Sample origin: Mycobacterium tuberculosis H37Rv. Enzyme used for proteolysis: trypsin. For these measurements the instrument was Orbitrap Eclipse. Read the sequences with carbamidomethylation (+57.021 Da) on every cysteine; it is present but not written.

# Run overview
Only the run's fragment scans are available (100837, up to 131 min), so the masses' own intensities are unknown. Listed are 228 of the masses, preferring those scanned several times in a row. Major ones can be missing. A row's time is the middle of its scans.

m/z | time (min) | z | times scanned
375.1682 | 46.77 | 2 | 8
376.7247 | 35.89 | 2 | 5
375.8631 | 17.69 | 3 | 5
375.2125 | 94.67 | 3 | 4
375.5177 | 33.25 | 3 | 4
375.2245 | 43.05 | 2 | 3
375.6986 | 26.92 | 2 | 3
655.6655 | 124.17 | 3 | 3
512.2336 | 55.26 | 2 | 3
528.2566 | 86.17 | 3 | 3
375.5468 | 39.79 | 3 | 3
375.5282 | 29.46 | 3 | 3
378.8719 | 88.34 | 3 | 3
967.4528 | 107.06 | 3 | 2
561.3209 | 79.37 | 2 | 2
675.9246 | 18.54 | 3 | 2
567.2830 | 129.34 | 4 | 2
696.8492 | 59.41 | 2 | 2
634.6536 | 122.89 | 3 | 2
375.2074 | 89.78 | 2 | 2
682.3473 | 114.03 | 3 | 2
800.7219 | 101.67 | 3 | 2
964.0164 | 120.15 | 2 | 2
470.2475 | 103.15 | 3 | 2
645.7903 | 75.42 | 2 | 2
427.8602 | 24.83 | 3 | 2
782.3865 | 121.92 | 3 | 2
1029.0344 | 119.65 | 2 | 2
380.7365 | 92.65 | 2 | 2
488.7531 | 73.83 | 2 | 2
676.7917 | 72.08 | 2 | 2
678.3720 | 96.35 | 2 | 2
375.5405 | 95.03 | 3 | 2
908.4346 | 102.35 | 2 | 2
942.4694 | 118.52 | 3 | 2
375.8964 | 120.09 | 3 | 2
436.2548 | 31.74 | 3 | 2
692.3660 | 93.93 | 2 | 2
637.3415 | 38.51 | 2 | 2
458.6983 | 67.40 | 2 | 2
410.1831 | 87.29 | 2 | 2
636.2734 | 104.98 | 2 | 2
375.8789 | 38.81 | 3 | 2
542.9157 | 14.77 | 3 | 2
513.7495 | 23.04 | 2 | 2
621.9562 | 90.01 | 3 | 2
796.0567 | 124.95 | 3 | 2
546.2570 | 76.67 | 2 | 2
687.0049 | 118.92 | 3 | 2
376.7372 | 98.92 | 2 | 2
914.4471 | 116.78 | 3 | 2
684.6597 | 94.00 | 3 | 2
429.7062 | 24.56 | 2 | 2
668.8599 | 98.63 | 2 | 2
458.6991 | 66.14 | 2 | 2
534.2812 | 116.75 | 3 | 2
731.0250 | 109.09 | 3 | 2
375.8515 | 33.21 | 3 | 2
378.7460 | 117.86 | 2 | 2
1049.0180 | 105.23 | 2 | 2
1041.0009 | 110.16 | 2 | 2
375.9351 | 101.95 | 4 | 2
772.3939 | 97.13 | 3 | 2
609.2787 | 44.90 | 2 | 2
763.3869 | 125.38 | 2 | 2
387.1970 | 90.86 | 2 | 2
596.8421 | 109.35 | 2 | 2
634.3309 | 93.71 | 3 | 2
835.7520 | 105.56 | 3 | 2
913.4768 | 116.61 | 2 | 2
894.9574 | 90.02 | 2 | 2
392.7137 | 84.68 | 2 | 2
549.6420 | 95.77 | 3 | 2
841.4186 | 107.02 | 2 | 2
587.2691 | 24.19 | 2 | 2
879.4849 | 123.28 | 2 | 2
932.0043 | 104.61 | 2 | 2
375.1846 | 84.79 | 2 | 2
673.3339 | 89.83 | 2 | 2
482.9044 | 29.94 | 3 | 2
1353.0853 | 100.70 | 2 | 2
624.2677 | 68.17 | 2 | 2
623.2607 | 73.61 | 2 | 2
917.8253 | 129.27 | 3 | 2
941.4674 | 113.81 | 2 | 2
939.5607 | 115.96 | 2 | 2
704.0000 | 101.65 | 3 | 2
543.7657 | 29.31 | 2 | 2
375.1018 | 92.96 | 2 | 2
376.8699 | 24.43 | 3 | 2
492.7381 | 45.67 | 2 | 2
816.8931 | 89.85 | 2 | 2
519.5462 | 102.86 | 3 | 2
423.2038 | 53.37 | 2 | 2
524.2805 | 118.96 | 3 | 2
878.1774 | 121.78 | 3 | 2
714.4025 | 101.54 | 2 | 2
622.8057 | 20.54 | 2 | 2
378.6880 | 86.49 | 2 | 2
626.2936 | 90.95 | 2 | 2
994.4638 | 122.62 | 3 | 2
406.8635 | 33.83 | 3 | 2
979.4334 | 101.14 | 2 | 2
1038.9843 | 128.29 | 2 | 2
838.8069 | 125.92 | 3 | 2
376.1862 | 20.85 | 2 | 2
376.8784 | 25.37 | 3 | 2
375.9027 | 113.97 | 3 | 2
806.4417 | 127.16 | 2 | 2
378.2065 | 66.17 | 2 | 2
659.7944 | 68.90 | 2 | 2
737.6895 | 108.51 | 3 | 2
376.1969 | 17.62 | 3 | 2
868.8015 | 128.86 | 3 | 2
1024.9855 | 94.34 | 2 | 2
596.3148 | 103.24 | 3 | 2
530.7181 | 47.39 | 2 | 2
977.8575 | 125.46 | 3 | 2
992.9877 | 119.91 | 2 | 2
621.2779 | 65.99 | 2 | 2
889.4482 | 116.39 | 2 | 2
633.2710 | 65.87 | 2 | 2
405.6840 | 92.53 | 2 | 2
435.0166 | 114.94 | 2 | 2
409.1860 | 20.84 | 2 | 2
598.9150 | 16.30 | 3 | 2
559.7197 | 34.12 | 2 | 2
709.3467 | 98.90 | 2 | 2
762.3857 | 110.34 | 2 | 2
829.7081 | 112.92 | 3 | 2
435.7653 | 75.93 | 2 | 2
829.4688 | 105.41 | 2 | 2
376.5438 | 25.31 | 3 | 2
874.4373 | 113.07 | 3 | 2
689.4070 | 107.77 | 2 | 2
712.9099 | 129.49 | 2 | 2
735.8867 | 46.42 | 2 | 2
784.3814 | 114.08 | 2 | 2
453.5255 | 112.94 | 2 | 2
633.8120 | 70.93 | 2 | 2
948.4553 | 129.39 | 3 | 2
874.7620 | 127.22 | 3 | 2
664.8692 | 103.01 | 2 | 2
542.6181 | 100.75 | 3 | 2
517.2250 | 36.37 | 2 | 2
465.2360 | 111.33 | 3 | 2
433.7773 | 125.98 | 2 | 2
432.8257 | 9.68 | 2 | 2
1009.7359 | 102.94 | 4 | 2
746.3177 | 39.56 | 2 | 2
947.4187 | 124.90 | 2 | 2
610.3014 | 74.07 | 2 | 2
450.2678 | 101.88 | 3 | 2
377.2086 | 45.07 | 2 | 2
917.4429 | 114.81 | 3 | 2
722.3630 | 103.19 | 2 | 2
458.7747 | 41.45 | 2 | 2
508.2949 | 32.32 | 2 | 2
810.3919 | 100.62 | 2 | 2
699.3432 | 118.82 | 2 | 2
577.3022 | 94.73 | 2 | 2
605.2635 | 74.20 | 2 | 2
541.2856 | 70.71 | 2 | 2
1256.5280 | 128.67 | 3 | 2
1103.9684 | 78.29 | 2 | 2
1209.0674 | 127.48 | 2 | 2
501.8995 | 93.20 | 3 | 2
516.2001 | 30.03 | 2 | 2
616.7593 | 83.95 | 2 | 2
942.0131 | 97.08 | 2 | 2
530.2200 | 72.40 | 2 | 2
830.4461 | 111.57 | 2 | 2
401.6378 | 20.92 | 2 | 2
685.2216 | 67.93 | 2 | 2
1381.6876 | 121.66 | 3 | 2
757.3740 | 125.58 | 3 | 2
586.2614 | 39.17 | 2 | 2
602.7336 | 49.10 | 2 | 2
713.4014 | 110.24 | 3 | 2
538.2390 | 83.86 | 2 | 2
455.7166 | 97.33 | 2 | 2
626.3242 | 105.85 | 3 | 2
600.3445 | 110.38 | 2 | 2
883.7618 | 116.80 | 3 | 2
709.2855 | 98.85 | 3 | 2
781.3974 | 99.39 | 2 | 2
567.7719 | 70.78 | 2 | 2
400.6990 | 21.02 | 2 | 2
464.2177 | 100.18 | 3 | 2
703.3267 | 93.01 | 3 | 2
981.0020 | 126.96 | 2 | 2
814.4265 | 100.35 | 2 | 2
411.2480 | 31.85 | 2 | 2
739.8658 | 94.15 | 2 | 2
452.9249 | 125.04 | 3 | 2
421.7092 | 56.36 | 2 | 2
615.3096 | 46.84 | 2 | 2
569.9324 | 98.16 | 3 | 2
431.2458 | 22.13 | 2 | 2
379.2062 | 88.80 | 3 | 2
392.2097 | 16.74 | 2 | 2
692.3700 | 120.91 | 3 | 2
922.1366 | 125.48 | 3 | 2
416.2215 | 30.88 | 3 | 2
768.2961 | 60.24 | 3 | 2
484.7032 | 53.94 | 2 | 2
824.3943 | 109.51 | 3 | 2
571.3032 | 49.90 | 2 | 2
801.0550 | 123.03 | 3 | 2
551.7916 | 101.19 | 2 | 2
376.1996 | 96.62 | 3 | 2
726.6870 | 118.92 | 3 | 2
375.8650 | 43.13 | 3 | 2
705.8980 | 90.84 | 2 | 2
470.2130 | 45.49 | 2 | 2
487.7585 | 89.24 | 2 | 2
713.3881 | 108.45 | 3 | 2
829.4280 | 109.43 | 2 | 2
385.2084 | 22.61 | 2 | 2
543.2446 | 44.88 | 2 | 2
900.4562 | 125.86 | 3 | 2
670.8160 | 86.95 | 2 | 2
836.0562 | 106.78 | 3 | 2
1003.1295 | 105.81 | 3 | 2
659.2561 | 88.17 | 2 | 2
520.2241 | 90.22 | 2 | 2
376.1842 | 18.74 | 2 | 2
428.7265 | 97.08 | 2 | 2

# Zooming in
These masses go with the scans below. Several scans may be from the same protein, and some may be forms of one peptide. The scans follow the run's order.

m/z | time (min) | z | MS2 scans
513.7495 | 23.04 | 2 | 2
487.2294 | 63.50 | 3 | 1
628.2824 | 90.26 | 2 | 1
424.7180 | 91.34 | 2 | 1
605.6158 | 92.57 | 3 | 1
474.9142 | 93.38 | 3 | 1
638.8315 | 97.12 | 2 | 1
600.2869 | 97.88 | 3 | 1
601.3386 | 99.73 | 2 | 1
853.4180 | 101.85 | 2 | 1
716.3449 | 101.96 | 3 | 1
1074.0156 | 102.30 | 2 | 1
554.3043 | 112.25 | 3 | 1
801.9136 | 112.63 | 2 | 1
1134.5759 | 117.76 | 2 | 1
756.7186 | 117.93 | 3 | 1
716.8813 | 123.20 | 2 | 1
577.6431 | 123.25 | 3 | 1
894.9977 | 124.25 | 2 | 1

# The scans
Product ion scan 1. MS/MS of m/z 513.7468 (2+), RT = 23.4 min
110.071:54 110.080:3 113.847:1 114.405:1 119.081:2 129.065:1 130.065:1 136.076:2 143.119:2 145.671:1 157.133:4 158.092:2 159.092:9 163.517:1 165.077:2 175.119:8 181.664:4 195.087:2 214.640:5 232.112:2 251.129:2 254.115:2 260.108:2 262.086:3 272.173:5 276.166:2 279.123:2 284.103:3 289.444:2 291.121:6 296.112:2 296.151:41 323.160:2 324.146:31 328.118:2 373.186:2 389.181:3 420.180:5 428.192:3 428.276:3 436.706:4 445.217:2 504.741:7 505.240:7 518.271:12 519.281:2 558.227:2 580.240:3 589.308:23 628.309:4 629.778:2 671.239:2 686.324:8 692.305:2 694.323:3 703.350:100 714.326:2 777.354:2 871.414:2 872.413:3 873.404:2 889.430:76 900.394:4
Fragment annotation:
110.071,immonium H
129.065,internal AG
158.092,y1-NH3
159.092,immonium W
175.119,y1
251.129,y5-NH3^2
276.166,y2
296.151,a2
324.146,b2
373.186,y3-NH3
420.180,b3-H2O
436.706,y8-NH3^2
445.217,y8^2
504.741,precursor-H2O^2
505.240,precursor-NH3^2
518.271,y5
589.308,y6
686.324,y7-NH3
703.350,y7
871.414,y8-H2O
872.413,y8-NH3
889.430,y8
Likeliest peptide: HWNAGANTR [almost certain]

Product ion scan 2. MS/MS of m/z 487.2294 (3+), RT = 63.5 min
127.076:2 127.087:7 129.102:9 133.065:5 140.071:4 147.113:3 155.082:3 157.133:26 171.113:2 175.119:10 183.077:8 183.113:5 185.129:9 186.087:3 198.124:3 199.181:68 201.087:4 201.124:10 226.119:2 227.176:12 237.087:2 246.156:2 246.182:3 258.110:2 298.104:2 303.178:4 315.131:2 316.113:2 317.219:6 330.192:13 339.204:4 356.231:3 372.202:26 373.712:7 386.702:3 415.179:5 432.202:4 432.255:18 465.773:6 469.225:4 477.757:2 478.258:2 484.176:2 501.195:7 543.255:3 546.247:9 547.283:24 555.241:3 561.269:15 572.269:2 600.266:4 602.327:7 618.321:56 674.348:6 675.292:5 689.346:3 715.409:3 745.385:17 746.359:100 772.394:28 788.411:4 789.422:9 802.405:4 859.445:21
Fragment annotation: none
Likeliest peptide: no peptide assigned

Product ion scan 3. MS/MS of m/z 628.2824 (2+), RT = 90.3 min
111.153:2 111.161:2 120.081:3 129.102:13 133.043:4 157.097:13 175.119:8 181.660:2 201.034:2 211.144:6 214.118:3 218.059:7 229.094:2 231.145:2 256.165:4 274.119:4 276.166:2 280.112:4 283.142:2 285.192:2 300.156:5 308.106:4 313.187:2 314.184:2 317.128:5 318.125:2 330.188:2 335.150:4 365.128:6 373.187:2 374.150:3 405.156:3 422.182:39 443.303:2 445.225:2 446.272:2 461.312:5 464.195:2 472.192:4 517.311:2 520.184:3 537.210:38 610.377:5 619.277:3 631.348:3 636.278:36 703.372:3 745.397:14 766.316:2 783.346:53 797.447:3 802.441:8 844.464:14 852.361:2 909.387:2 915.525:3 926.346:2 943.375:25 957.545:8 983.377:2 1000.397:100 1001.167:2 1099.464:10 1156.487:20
Fragment annotation:
120.081,immonium F
129.102,a2
133.043,immonium C(cam)
157.097,b2
175.119,y1
214.118,internal GVG
218.059,internal GC
256.165,b3
280.112,internal CF-CO
285.192,a4
308.106,internal CF
313.187,b4
317.128,internal VGC
318.125,y2-NH3
335.150,y2
365.128,internal GCF
374.150,internal GVGC
405.156,y3-NH3
422.182,y3
464.195,internal VGCF
472.192,y7^2
520.184,y4-NH3
537.210,y4
619.277,precursor-H2O^2
636.278,y5
766.316,y6-NH3
783.346,y6
926.346,y7-NH3
943.375,y7
983.377,y8-NH3
1000.397,y8
1099.464,y9
1156.487,y10
Likeliest peptide: VGVGCFVDSCR [almost certain]
Probable co-eluting peptide: ADILVNNAGITR, 2+, precursor 628.85. Ions: y2 276.166, b3 300.156, y4 446.272, y5 517.311, y6 631.348, y7 745.397, y8 844.464, y9 957.545

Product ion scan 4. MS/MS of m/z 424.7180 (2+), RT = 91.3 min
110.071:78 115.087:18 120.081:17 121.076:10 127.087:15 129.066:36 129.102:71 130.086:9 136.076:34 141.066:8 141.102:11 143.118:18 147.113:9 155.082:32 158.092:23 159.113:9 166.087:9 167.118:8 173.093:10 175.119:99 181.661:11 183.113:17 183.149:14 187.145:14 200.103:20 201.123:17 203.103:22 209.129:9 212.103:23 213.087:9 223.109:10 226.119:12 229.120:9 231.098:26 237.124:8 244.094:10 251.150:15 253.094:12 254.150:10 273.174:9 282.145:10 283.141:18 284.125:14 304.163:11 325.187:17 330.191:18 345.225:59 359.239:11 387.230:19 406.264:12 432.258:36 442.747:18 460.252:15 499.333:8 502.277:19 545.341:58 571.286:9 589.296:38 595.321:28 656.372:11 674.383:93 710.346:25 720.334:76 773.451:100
Fragment annotation:
158.092,y1-NH3
175.119,y1
244.094,b4-NH3^2
345.225,y3
460.252,y4
571.286,y5-H2O
589.296,y5
720.334,y6
Likeliest peptide: KMEDGLR [almost certain]
Probable co-eluting peptide: AGAATEVELKER, 3+, precursor 425.23. Ions: b2 129.066, b3 200.103, y2 304.163, y3 432.258, y4 545.341, y5 674.383, y6 773.451

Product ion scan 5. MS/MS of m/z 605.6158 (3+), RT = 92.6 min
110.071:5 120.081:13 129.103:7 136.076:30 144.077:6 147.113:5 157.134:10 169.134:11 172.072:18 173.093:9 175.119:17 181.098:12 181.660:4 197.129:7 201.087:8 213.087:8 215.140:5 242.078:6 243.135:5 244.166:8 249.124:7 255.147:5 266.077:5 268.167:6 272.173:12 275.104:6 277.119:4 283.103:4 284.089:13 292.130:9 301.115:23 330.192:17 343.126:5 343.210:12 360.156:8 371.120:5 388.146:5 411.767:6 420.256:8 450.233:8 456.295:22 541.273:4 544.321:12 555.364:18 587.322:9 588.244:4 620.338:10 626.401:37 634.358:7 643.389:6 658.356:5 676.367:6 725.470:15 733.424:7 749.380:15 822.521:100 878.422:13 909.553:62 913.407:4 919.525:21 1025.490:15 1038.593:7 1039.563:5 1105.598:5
Fragment annotation:
110.071,immonium H
173.093,a2
175.119,y1
201.087,b2
544.321,y5
643.389,y6
Likeliest peptide: AELEGEM[Oxidation]GDSHVGLQAR [highly likely]
Probable co-eluting peptide: NGESPVAVLAPR, 2+, precursor 605.33. Ions: b2 172.072, y2 272.173, b3 301.115, y3 343.210, b4 388.146, y4 456.295, y5 555.364, y6 626.401, y7 725.470, y8 822.521, y9 909.553, y10 1038.593

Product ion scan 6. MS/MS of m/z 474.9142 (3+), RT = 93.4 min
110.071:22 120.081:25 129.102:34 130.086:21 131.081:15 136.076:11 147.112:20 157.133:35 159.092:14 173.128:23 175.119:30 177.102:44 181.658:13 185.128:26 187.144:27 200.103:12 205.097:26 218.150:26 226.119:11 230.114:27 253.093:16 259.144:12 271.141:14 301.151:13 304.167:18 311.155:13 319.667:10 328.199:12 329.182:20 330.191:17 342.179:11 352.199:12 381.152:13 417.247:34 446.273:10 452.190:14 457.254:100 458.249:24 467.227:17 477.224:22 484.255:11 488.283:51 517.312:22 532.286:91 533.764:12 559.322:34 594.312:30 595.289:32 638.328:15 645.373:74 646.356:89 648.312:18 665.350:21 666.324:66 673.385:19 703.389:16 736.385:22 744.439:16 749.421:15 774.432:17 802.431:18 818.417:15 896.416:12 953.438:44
Fragment annotation:
110.071,immonium H
157.133,a2
175.119,y1
185.128,b2
457.254,y4
477.224,y9^2
533.764,y10^2
594.312,y5
665.350,y6
736.385,y7
896.416,y8
953.438,y9
Likeliest peptide: IAATLGCAAHPQGR [almost certain]
Probable co-eluting peptide: TLHDQALSAAAQAK, 3+, precursor 475.59. Ions: y1 147.112, y2 218.150, b3 352.199, y4 417.247, b4 467.227, y5 488.283, y6 559.322, y7 646.356, b6 666.324

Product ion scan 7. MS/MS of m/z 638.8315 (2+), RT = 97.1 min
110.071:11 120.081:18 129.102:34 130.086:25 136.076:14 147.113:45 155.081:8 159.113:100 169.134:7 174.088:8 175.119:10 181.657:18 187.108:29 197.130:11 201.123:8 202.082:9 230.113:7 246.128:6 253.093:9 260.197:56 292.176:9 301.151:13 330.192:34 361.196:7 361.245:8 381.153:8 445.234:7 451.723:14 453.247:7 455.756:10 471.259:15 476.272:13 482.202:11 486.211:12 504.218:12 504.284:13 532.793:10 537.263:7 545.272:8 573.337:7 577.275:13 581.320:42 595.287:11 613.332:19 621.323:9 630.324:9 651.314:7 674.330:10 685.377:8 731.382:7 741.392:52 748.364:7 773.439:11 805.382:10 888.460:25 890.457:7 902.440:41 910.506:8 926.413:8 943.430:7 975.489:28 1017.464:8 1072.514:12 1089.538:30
Fragment annotation:
110.071,immonium H
129.102,y1-H2O
130.086,y1-NH3
147.113,y1
260.197,y2
451.723,b9^2
455.756,y8^2
486.211,b5-H2O
504.218,b5
504.284,y9^2
532.793,y10^2
581.320,y11^2
630.324,precursor-NH3^2
773.439,y7
902.440,b9
910.506,y8
1017.464,b10
Likeliest peptide: DPGPHDVAIDIK [almost certain]
Probable co-eluting peptide: SVNSFGAHDTLK, 2+, precursor 638.32. Ions: b2 187.108, b3 301.151, y3 361.245, y4 476.272, y5 613.332, y7 741.392, y8 888.460, y9 975.489, y10 1089.538

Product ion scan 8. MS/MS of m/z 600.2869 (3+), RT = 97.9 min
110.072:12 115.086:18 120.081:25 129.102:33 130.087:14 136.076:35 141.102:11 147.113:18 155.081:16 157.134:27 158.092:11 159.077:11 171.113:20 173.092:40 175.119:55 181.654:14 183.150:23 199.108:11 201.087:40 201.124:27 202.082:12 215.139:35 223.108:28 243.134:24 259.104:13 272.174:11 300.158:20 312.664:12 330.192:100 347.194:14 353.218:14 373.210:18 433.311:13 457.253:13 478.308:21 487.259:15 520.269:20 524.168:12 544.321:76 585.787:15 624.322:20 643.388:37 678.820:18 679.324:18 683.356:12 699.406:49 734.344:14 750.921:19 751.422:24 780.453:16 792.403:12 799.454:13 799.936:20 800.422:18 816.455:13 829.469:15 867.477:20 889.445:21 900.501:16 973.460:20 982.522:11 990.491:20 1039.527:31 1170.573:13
Relative to scan 5, this peptide measures about 15.99 Da lighter. Recurring here: that scan's b2, y1, y5 and y6.
Fragment annotation:
110.072,immonium H
158.092,y1-NH3
173.092,a2
175.119,y1
201.087,b2
300.158,internal LEG
520.269,y10^2
544.321,y5
585.787,y11^2
643.388,y6
678.820,y13^2
679.324,y13^2+i
734.344,y14-H2O^2
780.453,y7
867.477,y8
1039.527,y10
1170.573,y11
Likeliest peptide: AELEGEMGDSHVGLQAR [almost certain]

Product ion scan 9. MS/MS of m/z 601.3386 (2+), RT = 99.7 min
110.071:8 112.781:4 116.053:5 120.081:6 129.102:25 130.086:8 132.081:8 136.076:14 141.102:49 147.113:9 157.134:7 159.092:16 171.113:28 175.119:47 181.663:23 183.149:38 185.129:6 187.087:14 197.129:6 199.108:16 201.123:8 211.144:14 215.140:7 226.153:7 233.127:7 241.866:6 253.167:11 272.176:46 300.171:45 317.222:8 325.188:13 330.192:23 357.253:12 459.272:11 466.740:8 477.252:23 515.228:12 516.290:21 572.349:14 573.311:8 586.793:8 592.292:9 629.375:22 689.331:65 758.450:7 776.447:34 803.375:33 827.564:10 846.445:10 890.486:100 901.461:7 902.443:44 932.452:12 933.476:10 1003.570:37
Fragment annotation:
120.081,immonium F
171.113,a2
175.119,y1
199.108,b2
325.188,internal PIN
516.290,y4
629.375,y5
776.447,y6
890.486,y7
1003.570,y8
Likeliest peptide: TPINFINVQR [almost certain]

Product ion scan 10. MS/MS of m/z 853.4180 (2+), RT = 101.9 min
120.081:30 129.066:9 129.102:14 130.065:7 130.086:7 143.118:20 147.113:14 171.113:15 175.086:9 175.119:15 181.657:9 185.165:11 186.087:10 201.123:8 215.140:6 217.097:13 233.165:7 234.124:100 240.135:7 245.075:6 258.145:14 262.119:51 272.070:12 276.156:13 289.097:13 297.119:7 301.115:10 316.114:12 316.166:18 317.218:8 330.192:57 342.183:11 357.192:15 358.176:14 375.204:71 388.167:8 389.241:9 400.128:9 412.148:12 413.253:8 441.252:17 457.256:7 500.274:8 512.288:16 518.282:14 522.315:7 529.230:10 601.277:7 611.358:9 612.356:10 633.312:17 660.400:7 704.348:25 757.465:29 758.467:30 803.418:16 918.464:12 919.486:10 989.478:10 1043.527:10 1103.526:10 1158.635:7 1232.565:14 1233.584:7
Fragment annotation:
120.081,immonium F
129.102,y1-H2O
130.086,y1-NH3
143.118,internal VA-CO
147.113,y1
171.113,internal VA
186.087,internal NA
234.124,a2
258.145,y2-H2O
262.119,b2
276.156,y2
301.115,internal NAD
316.114,internal ADE
357.192,b3-H2O
358.176,b3-NH3
375.204,b3
389.241,y3
500.274,y4-H2O
518.282,y4
633.312,y5
704.348,y6
803.418,y7
989.478,y9
1103.526,y10
1232.565,y11
Likeliest peptide: NFLVENADVADEIEK [almost certain]

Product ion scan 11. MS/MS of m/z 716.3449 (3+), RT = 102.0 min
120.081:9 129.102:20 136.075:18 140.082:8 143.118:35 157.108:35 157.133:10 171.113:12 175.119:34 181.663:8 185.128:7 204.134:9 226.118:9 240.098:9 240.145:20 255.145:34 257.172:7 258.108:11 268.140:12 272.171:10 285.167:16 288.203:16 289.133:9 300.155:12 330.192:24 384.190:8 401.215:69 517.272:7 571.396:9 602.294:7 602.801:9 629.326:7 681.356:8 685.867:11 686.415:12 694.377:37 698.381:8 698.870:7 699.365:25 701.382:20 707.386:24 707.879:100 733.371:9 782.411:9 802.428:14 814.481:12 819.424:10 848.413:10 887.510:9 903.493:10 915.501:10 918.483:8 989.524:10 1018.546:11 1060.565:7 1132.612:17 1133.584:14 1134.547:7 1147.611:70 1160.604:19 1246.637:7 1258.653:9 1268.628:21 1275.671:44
Fragment annotation:
120.081,immonium F
129.102,y1-H2O
136.075,immonium Y
143.118,a2
171.113,b2
204.134,y2
300.155,b3
681.356,y6
698.870,y13^2
782.411,y7
1268.628,y12
Likeliest peptide: GIEQYCKPGANFTYNSIGK [highly likely]
Probable co-eluting peptide: RQPFTATITGSPR, 2+, precursor 716.39. Ions: y1 175.119, y2 272.171, b2 285.167, y5 517.272, y9 903.493, b8 915.501, y11 1147.611, b11 1160.604, y12 1275.671

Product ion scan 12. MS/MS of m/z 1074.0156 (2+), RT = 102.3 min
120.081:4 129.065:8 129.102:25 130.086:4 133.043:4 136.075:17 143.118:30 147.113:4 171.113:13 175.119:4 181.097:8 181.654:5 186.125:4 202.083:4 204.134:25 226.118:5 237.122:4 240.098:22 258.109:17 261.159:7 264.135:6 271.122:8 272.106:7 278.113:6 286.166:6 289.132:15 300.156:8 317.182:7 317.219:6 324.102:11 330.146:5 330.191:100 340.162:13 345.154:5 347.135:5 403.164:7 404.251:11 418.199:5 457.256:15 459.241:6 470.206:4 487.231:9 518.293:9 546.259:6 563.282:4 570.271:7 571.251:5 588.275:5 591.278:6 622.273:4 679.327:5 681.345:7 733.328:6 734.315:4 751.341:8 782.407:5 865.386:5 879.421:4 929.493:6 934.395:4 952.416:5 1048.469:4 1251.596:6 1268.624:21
The same neutral mass as scan 11, in a different charge state and at about the same time. Shared peaks include that scan's b2, b3, y2, y7 and y12.
Fragment annotation:
120.081,immonium F
129.102,y1-H2O
130.086,y1-NH3
133.043,immonium C(cam)
136.075,immonium Y
143.118,a2
147.113,y1
171.113,b2
186.125,y2-H2O
204.134,y2
226.118,internal PGA
300.156,b3
317.219,y3
340.162,internal PGAN
404.251,y4
487.231,internal PGANF
518.293,y5
563.282,a5
588.275,internal PGANFT
591.278,b5
782.407,y7
1251.596,y12-NH3
1268.624,y12
Likeliest peptide: GIEQYCKPGANFTYNSIGK [almost certain]

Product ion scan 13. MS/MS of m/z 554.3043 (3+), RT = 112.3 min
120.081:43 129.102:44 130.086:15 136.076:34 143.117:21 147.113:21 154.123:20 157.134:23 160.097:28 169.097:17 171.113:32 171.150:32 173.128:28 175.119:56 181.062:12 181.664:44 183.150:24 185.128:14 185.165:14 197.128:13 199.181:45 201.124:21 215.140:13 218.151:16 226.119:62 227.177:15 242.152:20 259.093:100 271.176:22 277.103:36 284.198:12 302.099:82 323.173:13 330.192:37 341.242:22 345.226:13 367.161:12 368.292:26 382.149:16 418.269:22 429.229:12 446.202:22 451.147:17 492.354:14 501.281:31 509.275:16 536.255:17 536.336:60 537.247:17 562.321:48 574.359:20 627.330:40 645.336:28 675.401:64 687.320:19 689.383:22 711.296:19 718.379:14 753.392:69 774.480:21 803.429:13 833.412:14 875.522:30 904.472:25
Fragment annotation:
129.102,y1-H2O
130.086,y1-NH3
143.117,a2
147.113,y1
171.113,b2
242.152,b3
562.321,y5
675.401,y6
687.320,b8
774.480,y7
875.522,y8
Likeliest peptide: LGAAMGADVTVLSQSLK [almost certain]

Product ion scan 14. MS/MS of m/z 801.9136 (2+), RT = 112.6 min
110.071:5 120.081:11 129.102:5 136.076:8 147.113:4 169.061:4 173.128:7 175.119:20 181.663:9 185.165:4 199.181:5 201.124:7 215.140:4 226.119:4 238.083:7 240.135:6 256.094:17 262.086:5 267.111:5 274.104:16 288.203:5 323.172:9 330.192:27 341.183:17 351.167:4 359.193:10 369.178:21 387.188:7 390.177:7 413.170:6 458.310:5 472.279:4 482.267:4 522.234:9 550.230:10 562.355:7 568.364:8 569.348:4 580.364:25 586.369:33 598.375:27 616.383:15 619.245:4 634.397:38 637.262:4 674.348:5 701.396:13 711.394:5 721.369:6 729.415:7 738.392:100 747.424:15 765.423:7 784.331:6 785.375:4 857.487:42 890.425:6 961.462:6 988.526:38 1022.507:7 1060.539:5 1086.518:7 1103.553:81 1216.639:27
Fragment annotation:
169.061,b2-H2O
173.128,internal SL-CO
175.119,y1
201.124,internal SL
256.094,b3-H2O
274.104,b3
288.203,y2
359.193,a4
369.178,b4-H2O
387.188,b4
458.310,y4
482.267,b5-H2O
569.348,y5-NH3
586.369,y5
701.396,y6
857.487,y8
988.526,y9
1086.518,y10-NH3
1103.553,y10
1216.639,y11
Likeliest peptide: EGSLIDMGVDQGLIR [almost certain]

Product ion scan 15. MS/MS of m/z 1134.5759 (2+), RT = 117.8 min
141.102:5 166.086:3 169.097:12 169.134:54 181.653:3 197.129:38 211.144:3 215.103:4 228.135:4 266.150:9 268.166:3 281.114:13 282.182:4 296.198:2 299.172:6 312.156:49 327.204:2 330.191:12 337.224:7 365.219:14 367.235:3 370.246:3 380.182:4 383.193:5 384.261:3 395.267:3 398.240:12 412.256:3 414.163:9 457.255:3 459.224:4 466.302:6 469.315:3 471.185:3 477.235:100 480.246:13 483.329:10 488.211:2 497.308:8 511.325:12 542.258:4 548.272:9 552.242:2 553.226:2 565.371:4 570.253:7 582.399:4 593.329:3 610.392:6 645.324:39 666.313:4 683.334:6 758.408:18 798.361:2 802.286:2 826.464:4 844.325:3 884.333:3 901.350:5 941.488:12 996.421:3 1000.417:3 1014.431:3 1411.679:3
Fragment annotation:
166.086,y1
228.135,internal GIG
266.150,internal PAP
268.166,internal APV
281.114,y2
282.182,internal LPA
299.172,internal GIGA
312.156,internal PVD
327.204,internal GAVV
365.219,internal PAPV
367.235,internal GVLP
380.182,y3
383.193,internal APVD
384.261,a5
412.256,b5
414.163,internal DPSN
459.224,y4-H2O
471.185,internal PSNDG
477.235,y4
480.246,internal PAPVD
483.329,a6
511.325,b6
548.272,y5
570.253,internal PSNDGV
582.399,a7
610.392,b7
645.324,y6
758.408,y7
826.464,b9
941.488,b10
1411.679,b15
Likeliest peptide: LGIGAVVTDDPSNDGVLPAPVDF [almost certain]

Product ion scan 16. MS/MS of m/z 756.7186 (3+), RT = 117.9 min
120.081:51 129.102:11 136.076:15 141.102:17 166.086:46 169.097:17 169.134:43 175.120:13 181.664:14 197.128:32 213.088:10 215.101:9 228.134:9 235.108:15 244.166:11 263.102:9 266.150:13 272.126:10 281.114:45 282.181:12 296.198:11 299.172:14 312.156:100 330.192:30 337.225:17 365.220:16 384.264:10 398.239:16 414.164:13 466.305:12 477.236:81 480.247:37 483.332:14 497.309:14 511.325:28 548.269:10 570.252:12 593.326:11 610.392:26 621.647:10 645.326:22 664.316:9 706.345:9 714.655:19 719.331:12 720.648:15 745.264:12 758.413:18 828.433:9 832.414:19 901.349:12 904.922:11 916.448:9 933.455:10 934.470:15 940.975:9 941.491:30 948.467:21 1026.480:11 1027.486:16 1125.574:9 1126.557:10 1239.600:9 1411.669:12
The same neutral mass as scan 15, in a different charge state and at about the same time. Shared peaks include scan 15's b10, b15, y1, y2, y4, y5, y6 and y7.
Fragment annotation:
120.081,immonium F
166.086,y1
228.134,internal GIG
263.102,y2-H2O
266.150,internal PAP
272.126,internal DGV
281.114,y2
282.181,internal LPA
299.172,internal GIGA
312.156,internal PVD
365.220,internal PAPV
414.164,internal DPSN
477.236,y4
480.247,internal PAPVD
483.332,a6
511.325,b6
548.269,y5
570.252,internal PSNDGV
610.392,b7
645.326,y6
758.413,y7
941.491,b10
1125.574,b12
1126.557,y11-NH3
1239.600,b13
1411.669,b15
Likeliest peptide: LGIGAVVTDDPSNDGVLPAPVDF [almost certain]

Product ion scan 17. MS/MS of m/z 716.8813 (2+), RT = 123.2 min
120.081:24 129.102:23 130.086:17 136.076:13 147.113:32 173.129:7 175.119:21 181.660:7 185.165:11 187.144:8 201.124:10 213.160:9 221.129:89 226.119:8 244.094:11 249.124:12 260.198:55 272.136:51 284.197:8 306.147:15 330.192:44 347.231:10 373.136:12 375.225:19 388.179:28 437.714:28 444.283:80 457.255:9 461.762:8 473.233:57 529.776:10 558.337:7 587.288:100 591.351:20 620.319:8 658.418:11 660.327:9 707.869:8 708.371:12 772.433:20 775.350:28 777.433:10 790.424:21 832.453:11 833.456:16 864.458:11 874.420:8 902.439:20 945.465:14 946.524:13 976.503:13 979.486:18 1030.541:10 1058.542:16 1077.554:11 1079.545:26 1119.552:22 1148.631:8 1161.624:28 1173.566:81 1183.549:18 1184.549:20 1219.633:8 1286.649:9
Relative to scan 7, this peptide measures about 156.10 Da heavier. Shared peaks include that scan's y1 and y2. Shifted by that mass, divided by the ion's charge: scan 7's b5 to 660.327 (b6 here), b9 to 1058.542 (b10 here), b9^2 to 529.776 (b10^2 here), b10 to 1173.566 (b11 here).
Fragment annotation:
129.102,y1-H2O
130.086,y1-NH3
147.113,y1
260.198,y2
272.136,b2
284.197,internal VAI
375.225,y3
388.179,b7^2
437.714,b8^2
473.233,b9^2
529.776,b10^2
587.288,b11^2
658.418,y6
660.327,b6
708.371,precursor-NH3^2
775.350,b7
874.420,b8
945.465,b9
1030.541,a10
1058.542,b10
1161.624,y11
1173.566,b11
1286.649,b12
Likeliest peptide: RDPGPHDVAIDIK [almost certain]
Probable co-eluting peptide: TFGM[Oxidation]DSWFPSLK, 2+, precursor 716.33. Ions: b2 249.124, b3 306.147, y3 347.231, y4 444.283, y5 591.351, y6 777.433, y8 979.486, y10 1183.549

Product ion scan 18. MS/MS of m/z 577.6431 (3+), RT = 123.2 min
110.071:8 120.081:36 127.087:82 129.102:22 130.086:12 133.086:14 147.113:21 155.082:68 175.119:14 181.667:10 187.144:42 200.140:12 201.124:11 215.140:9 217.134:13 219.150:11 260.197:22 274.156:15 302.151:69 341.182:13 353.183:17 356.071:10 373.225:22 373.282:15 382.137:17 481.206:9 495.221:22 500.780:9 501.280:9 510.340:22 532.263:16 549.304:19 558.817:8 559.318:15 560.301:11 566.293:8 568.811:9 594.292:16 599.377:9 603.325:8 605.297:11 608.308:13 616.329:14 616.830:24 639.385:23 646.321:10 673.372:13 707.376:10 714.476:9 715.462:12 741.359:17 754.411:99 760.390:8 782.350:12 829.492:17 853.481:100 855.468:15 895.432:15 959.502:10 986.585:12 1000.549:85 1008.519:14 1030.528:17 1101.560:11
Fragment annotation:
129.102,y1-H2O
130.086,y1-NH3
147.113,y1
200.140,y3-NH3^2
558.817,y10^2
616.329,y11^2
714.476,y6
829.492,y7
Likeliest peptide: EGSLIDMGVDQGLIRK [highly likely]
Probable co-eluting peptide: GPFVDEHLLK, 2+, precursor 577.81. Ions: b2 155.082, y2 260.197, b3 302.151, y3 373.282, y4 510.340, y5 639.385, y6 754.411, b7 782.350, y7 853.481, b8 895.432, y8 1000.549, b9 1008.519

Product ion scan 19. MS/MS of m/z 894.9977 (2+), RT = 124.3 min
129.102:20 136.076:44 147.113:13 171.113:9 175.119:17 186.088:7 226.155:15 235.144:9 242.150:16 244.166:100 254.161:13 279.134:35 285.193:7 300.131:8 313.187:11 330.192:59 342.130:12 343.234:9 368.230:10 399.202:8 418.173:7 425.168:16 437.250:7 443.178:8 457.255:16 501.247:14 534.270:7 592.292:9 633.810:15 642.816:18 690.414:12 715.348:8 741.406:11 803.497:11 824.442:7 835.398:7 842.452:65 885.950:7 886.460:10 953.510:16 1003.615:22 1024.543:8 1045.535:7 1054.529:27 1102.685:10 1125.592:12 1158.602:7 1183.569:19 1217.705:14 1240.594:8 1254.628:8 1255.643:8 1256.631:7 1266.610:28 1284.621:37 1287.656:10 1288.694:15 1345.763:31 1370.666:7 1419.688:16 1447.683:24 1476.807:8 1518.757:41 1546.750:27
Against scan 13, this peptide measures about 128.09 Da heavier. Shared peaks include scan 13's b2, b3 and y1. Shifted by that mass: that scan's y5 to 690.414 (y6 here), y6 to 803.497 (y7 here), y8 to 1003.615 (y9 here).
Fragment annotation:
129.102,y1-H2O
147.113,y1
171.113,b2
242.150,b3
285.193,a4
313.187,b4
501.247,b6
690.414,y6
803.497,y7
1003.615,y9
1102.685,y10
1217.705,y11
1345.763,y13
1476.807,y14
Likeliest peptide: LGAAMGADVTVLSQSLKK [almost certain]
Probable co-eluting peptide: VYRDETAPLLEYYR, 2+, precursor 894.45. Ions: y1 175.119, b4 534.270, b7 835.398, y7 953.510, y8 1024.543, b9 1045.535, y9 1125.592, y10 1254.628, b11 1287.656

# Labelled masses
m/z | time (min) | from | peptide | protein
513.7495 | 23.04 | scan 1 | HWNAGANTR | adhC
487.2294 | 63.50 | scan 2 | unknown | -
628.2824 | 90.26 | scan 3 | VGVGCFVDSCR | adhC
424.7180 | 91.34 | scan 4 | KMEDGLR | adhC
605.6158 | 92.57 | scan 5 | AELEGEM[Oxidation]GDSHVGLQAR | recA
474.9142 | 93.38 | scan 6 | IAATLGCAAHPQGR | recA
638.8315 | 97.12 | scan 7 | DPGPHDVAIDIK | adhC
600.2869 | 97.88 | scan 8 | AELEGEMGDSHVGLQAR | recA
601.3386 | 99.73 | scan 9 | TPINFINVQR | recA
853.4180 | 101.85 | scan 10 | NFLVENADVADEIEK | recA
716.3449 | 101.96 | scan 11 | GIEQYCKPGANFTYNSIGK | adhC
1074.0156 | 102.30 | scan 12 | GIEQYCKPGANFTYNSIGK | adhC
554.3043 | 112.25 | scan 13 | LGAAMGADVTVLSQSLK | adhC
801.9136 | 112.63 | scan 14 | EGSLIDMGVDQGLIR | recA
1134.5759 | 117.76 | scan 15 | LGIGAVVTDDPSNDGVLPAPVDF | recA
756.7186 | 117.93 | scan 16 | LGIGAVVTDDPSNDGVLPAPVDF | recA
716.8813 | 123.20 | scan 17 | RDPGPHDVAIDIK | adhC
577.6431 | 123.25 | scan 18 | EGSLIDMGVDQGLIRK | recA
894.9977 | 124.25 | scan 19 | LGAAMGADVTVLSQSLKK | adhC

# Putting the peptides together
- Scans 1, 3, 4, 7, 11, 12, 13, 17 and 19: 8 peptides of NADP-dependent alcohol dehydrogenase C (adhC, P9WQC5). These scans cover residues 24-36, 85-95, 103-121, 169-177 and 193-216 of its 346 residues.
- Scans 5, 6, 8, 9, 10, 14, 15, 16 and 18: 7 peptides of Protein RecA (recA, P9WHJ3). These scans cover residues 154-170, 383-392, 401-414, 712-727, 748-762 and 768-790 of its 790 residues.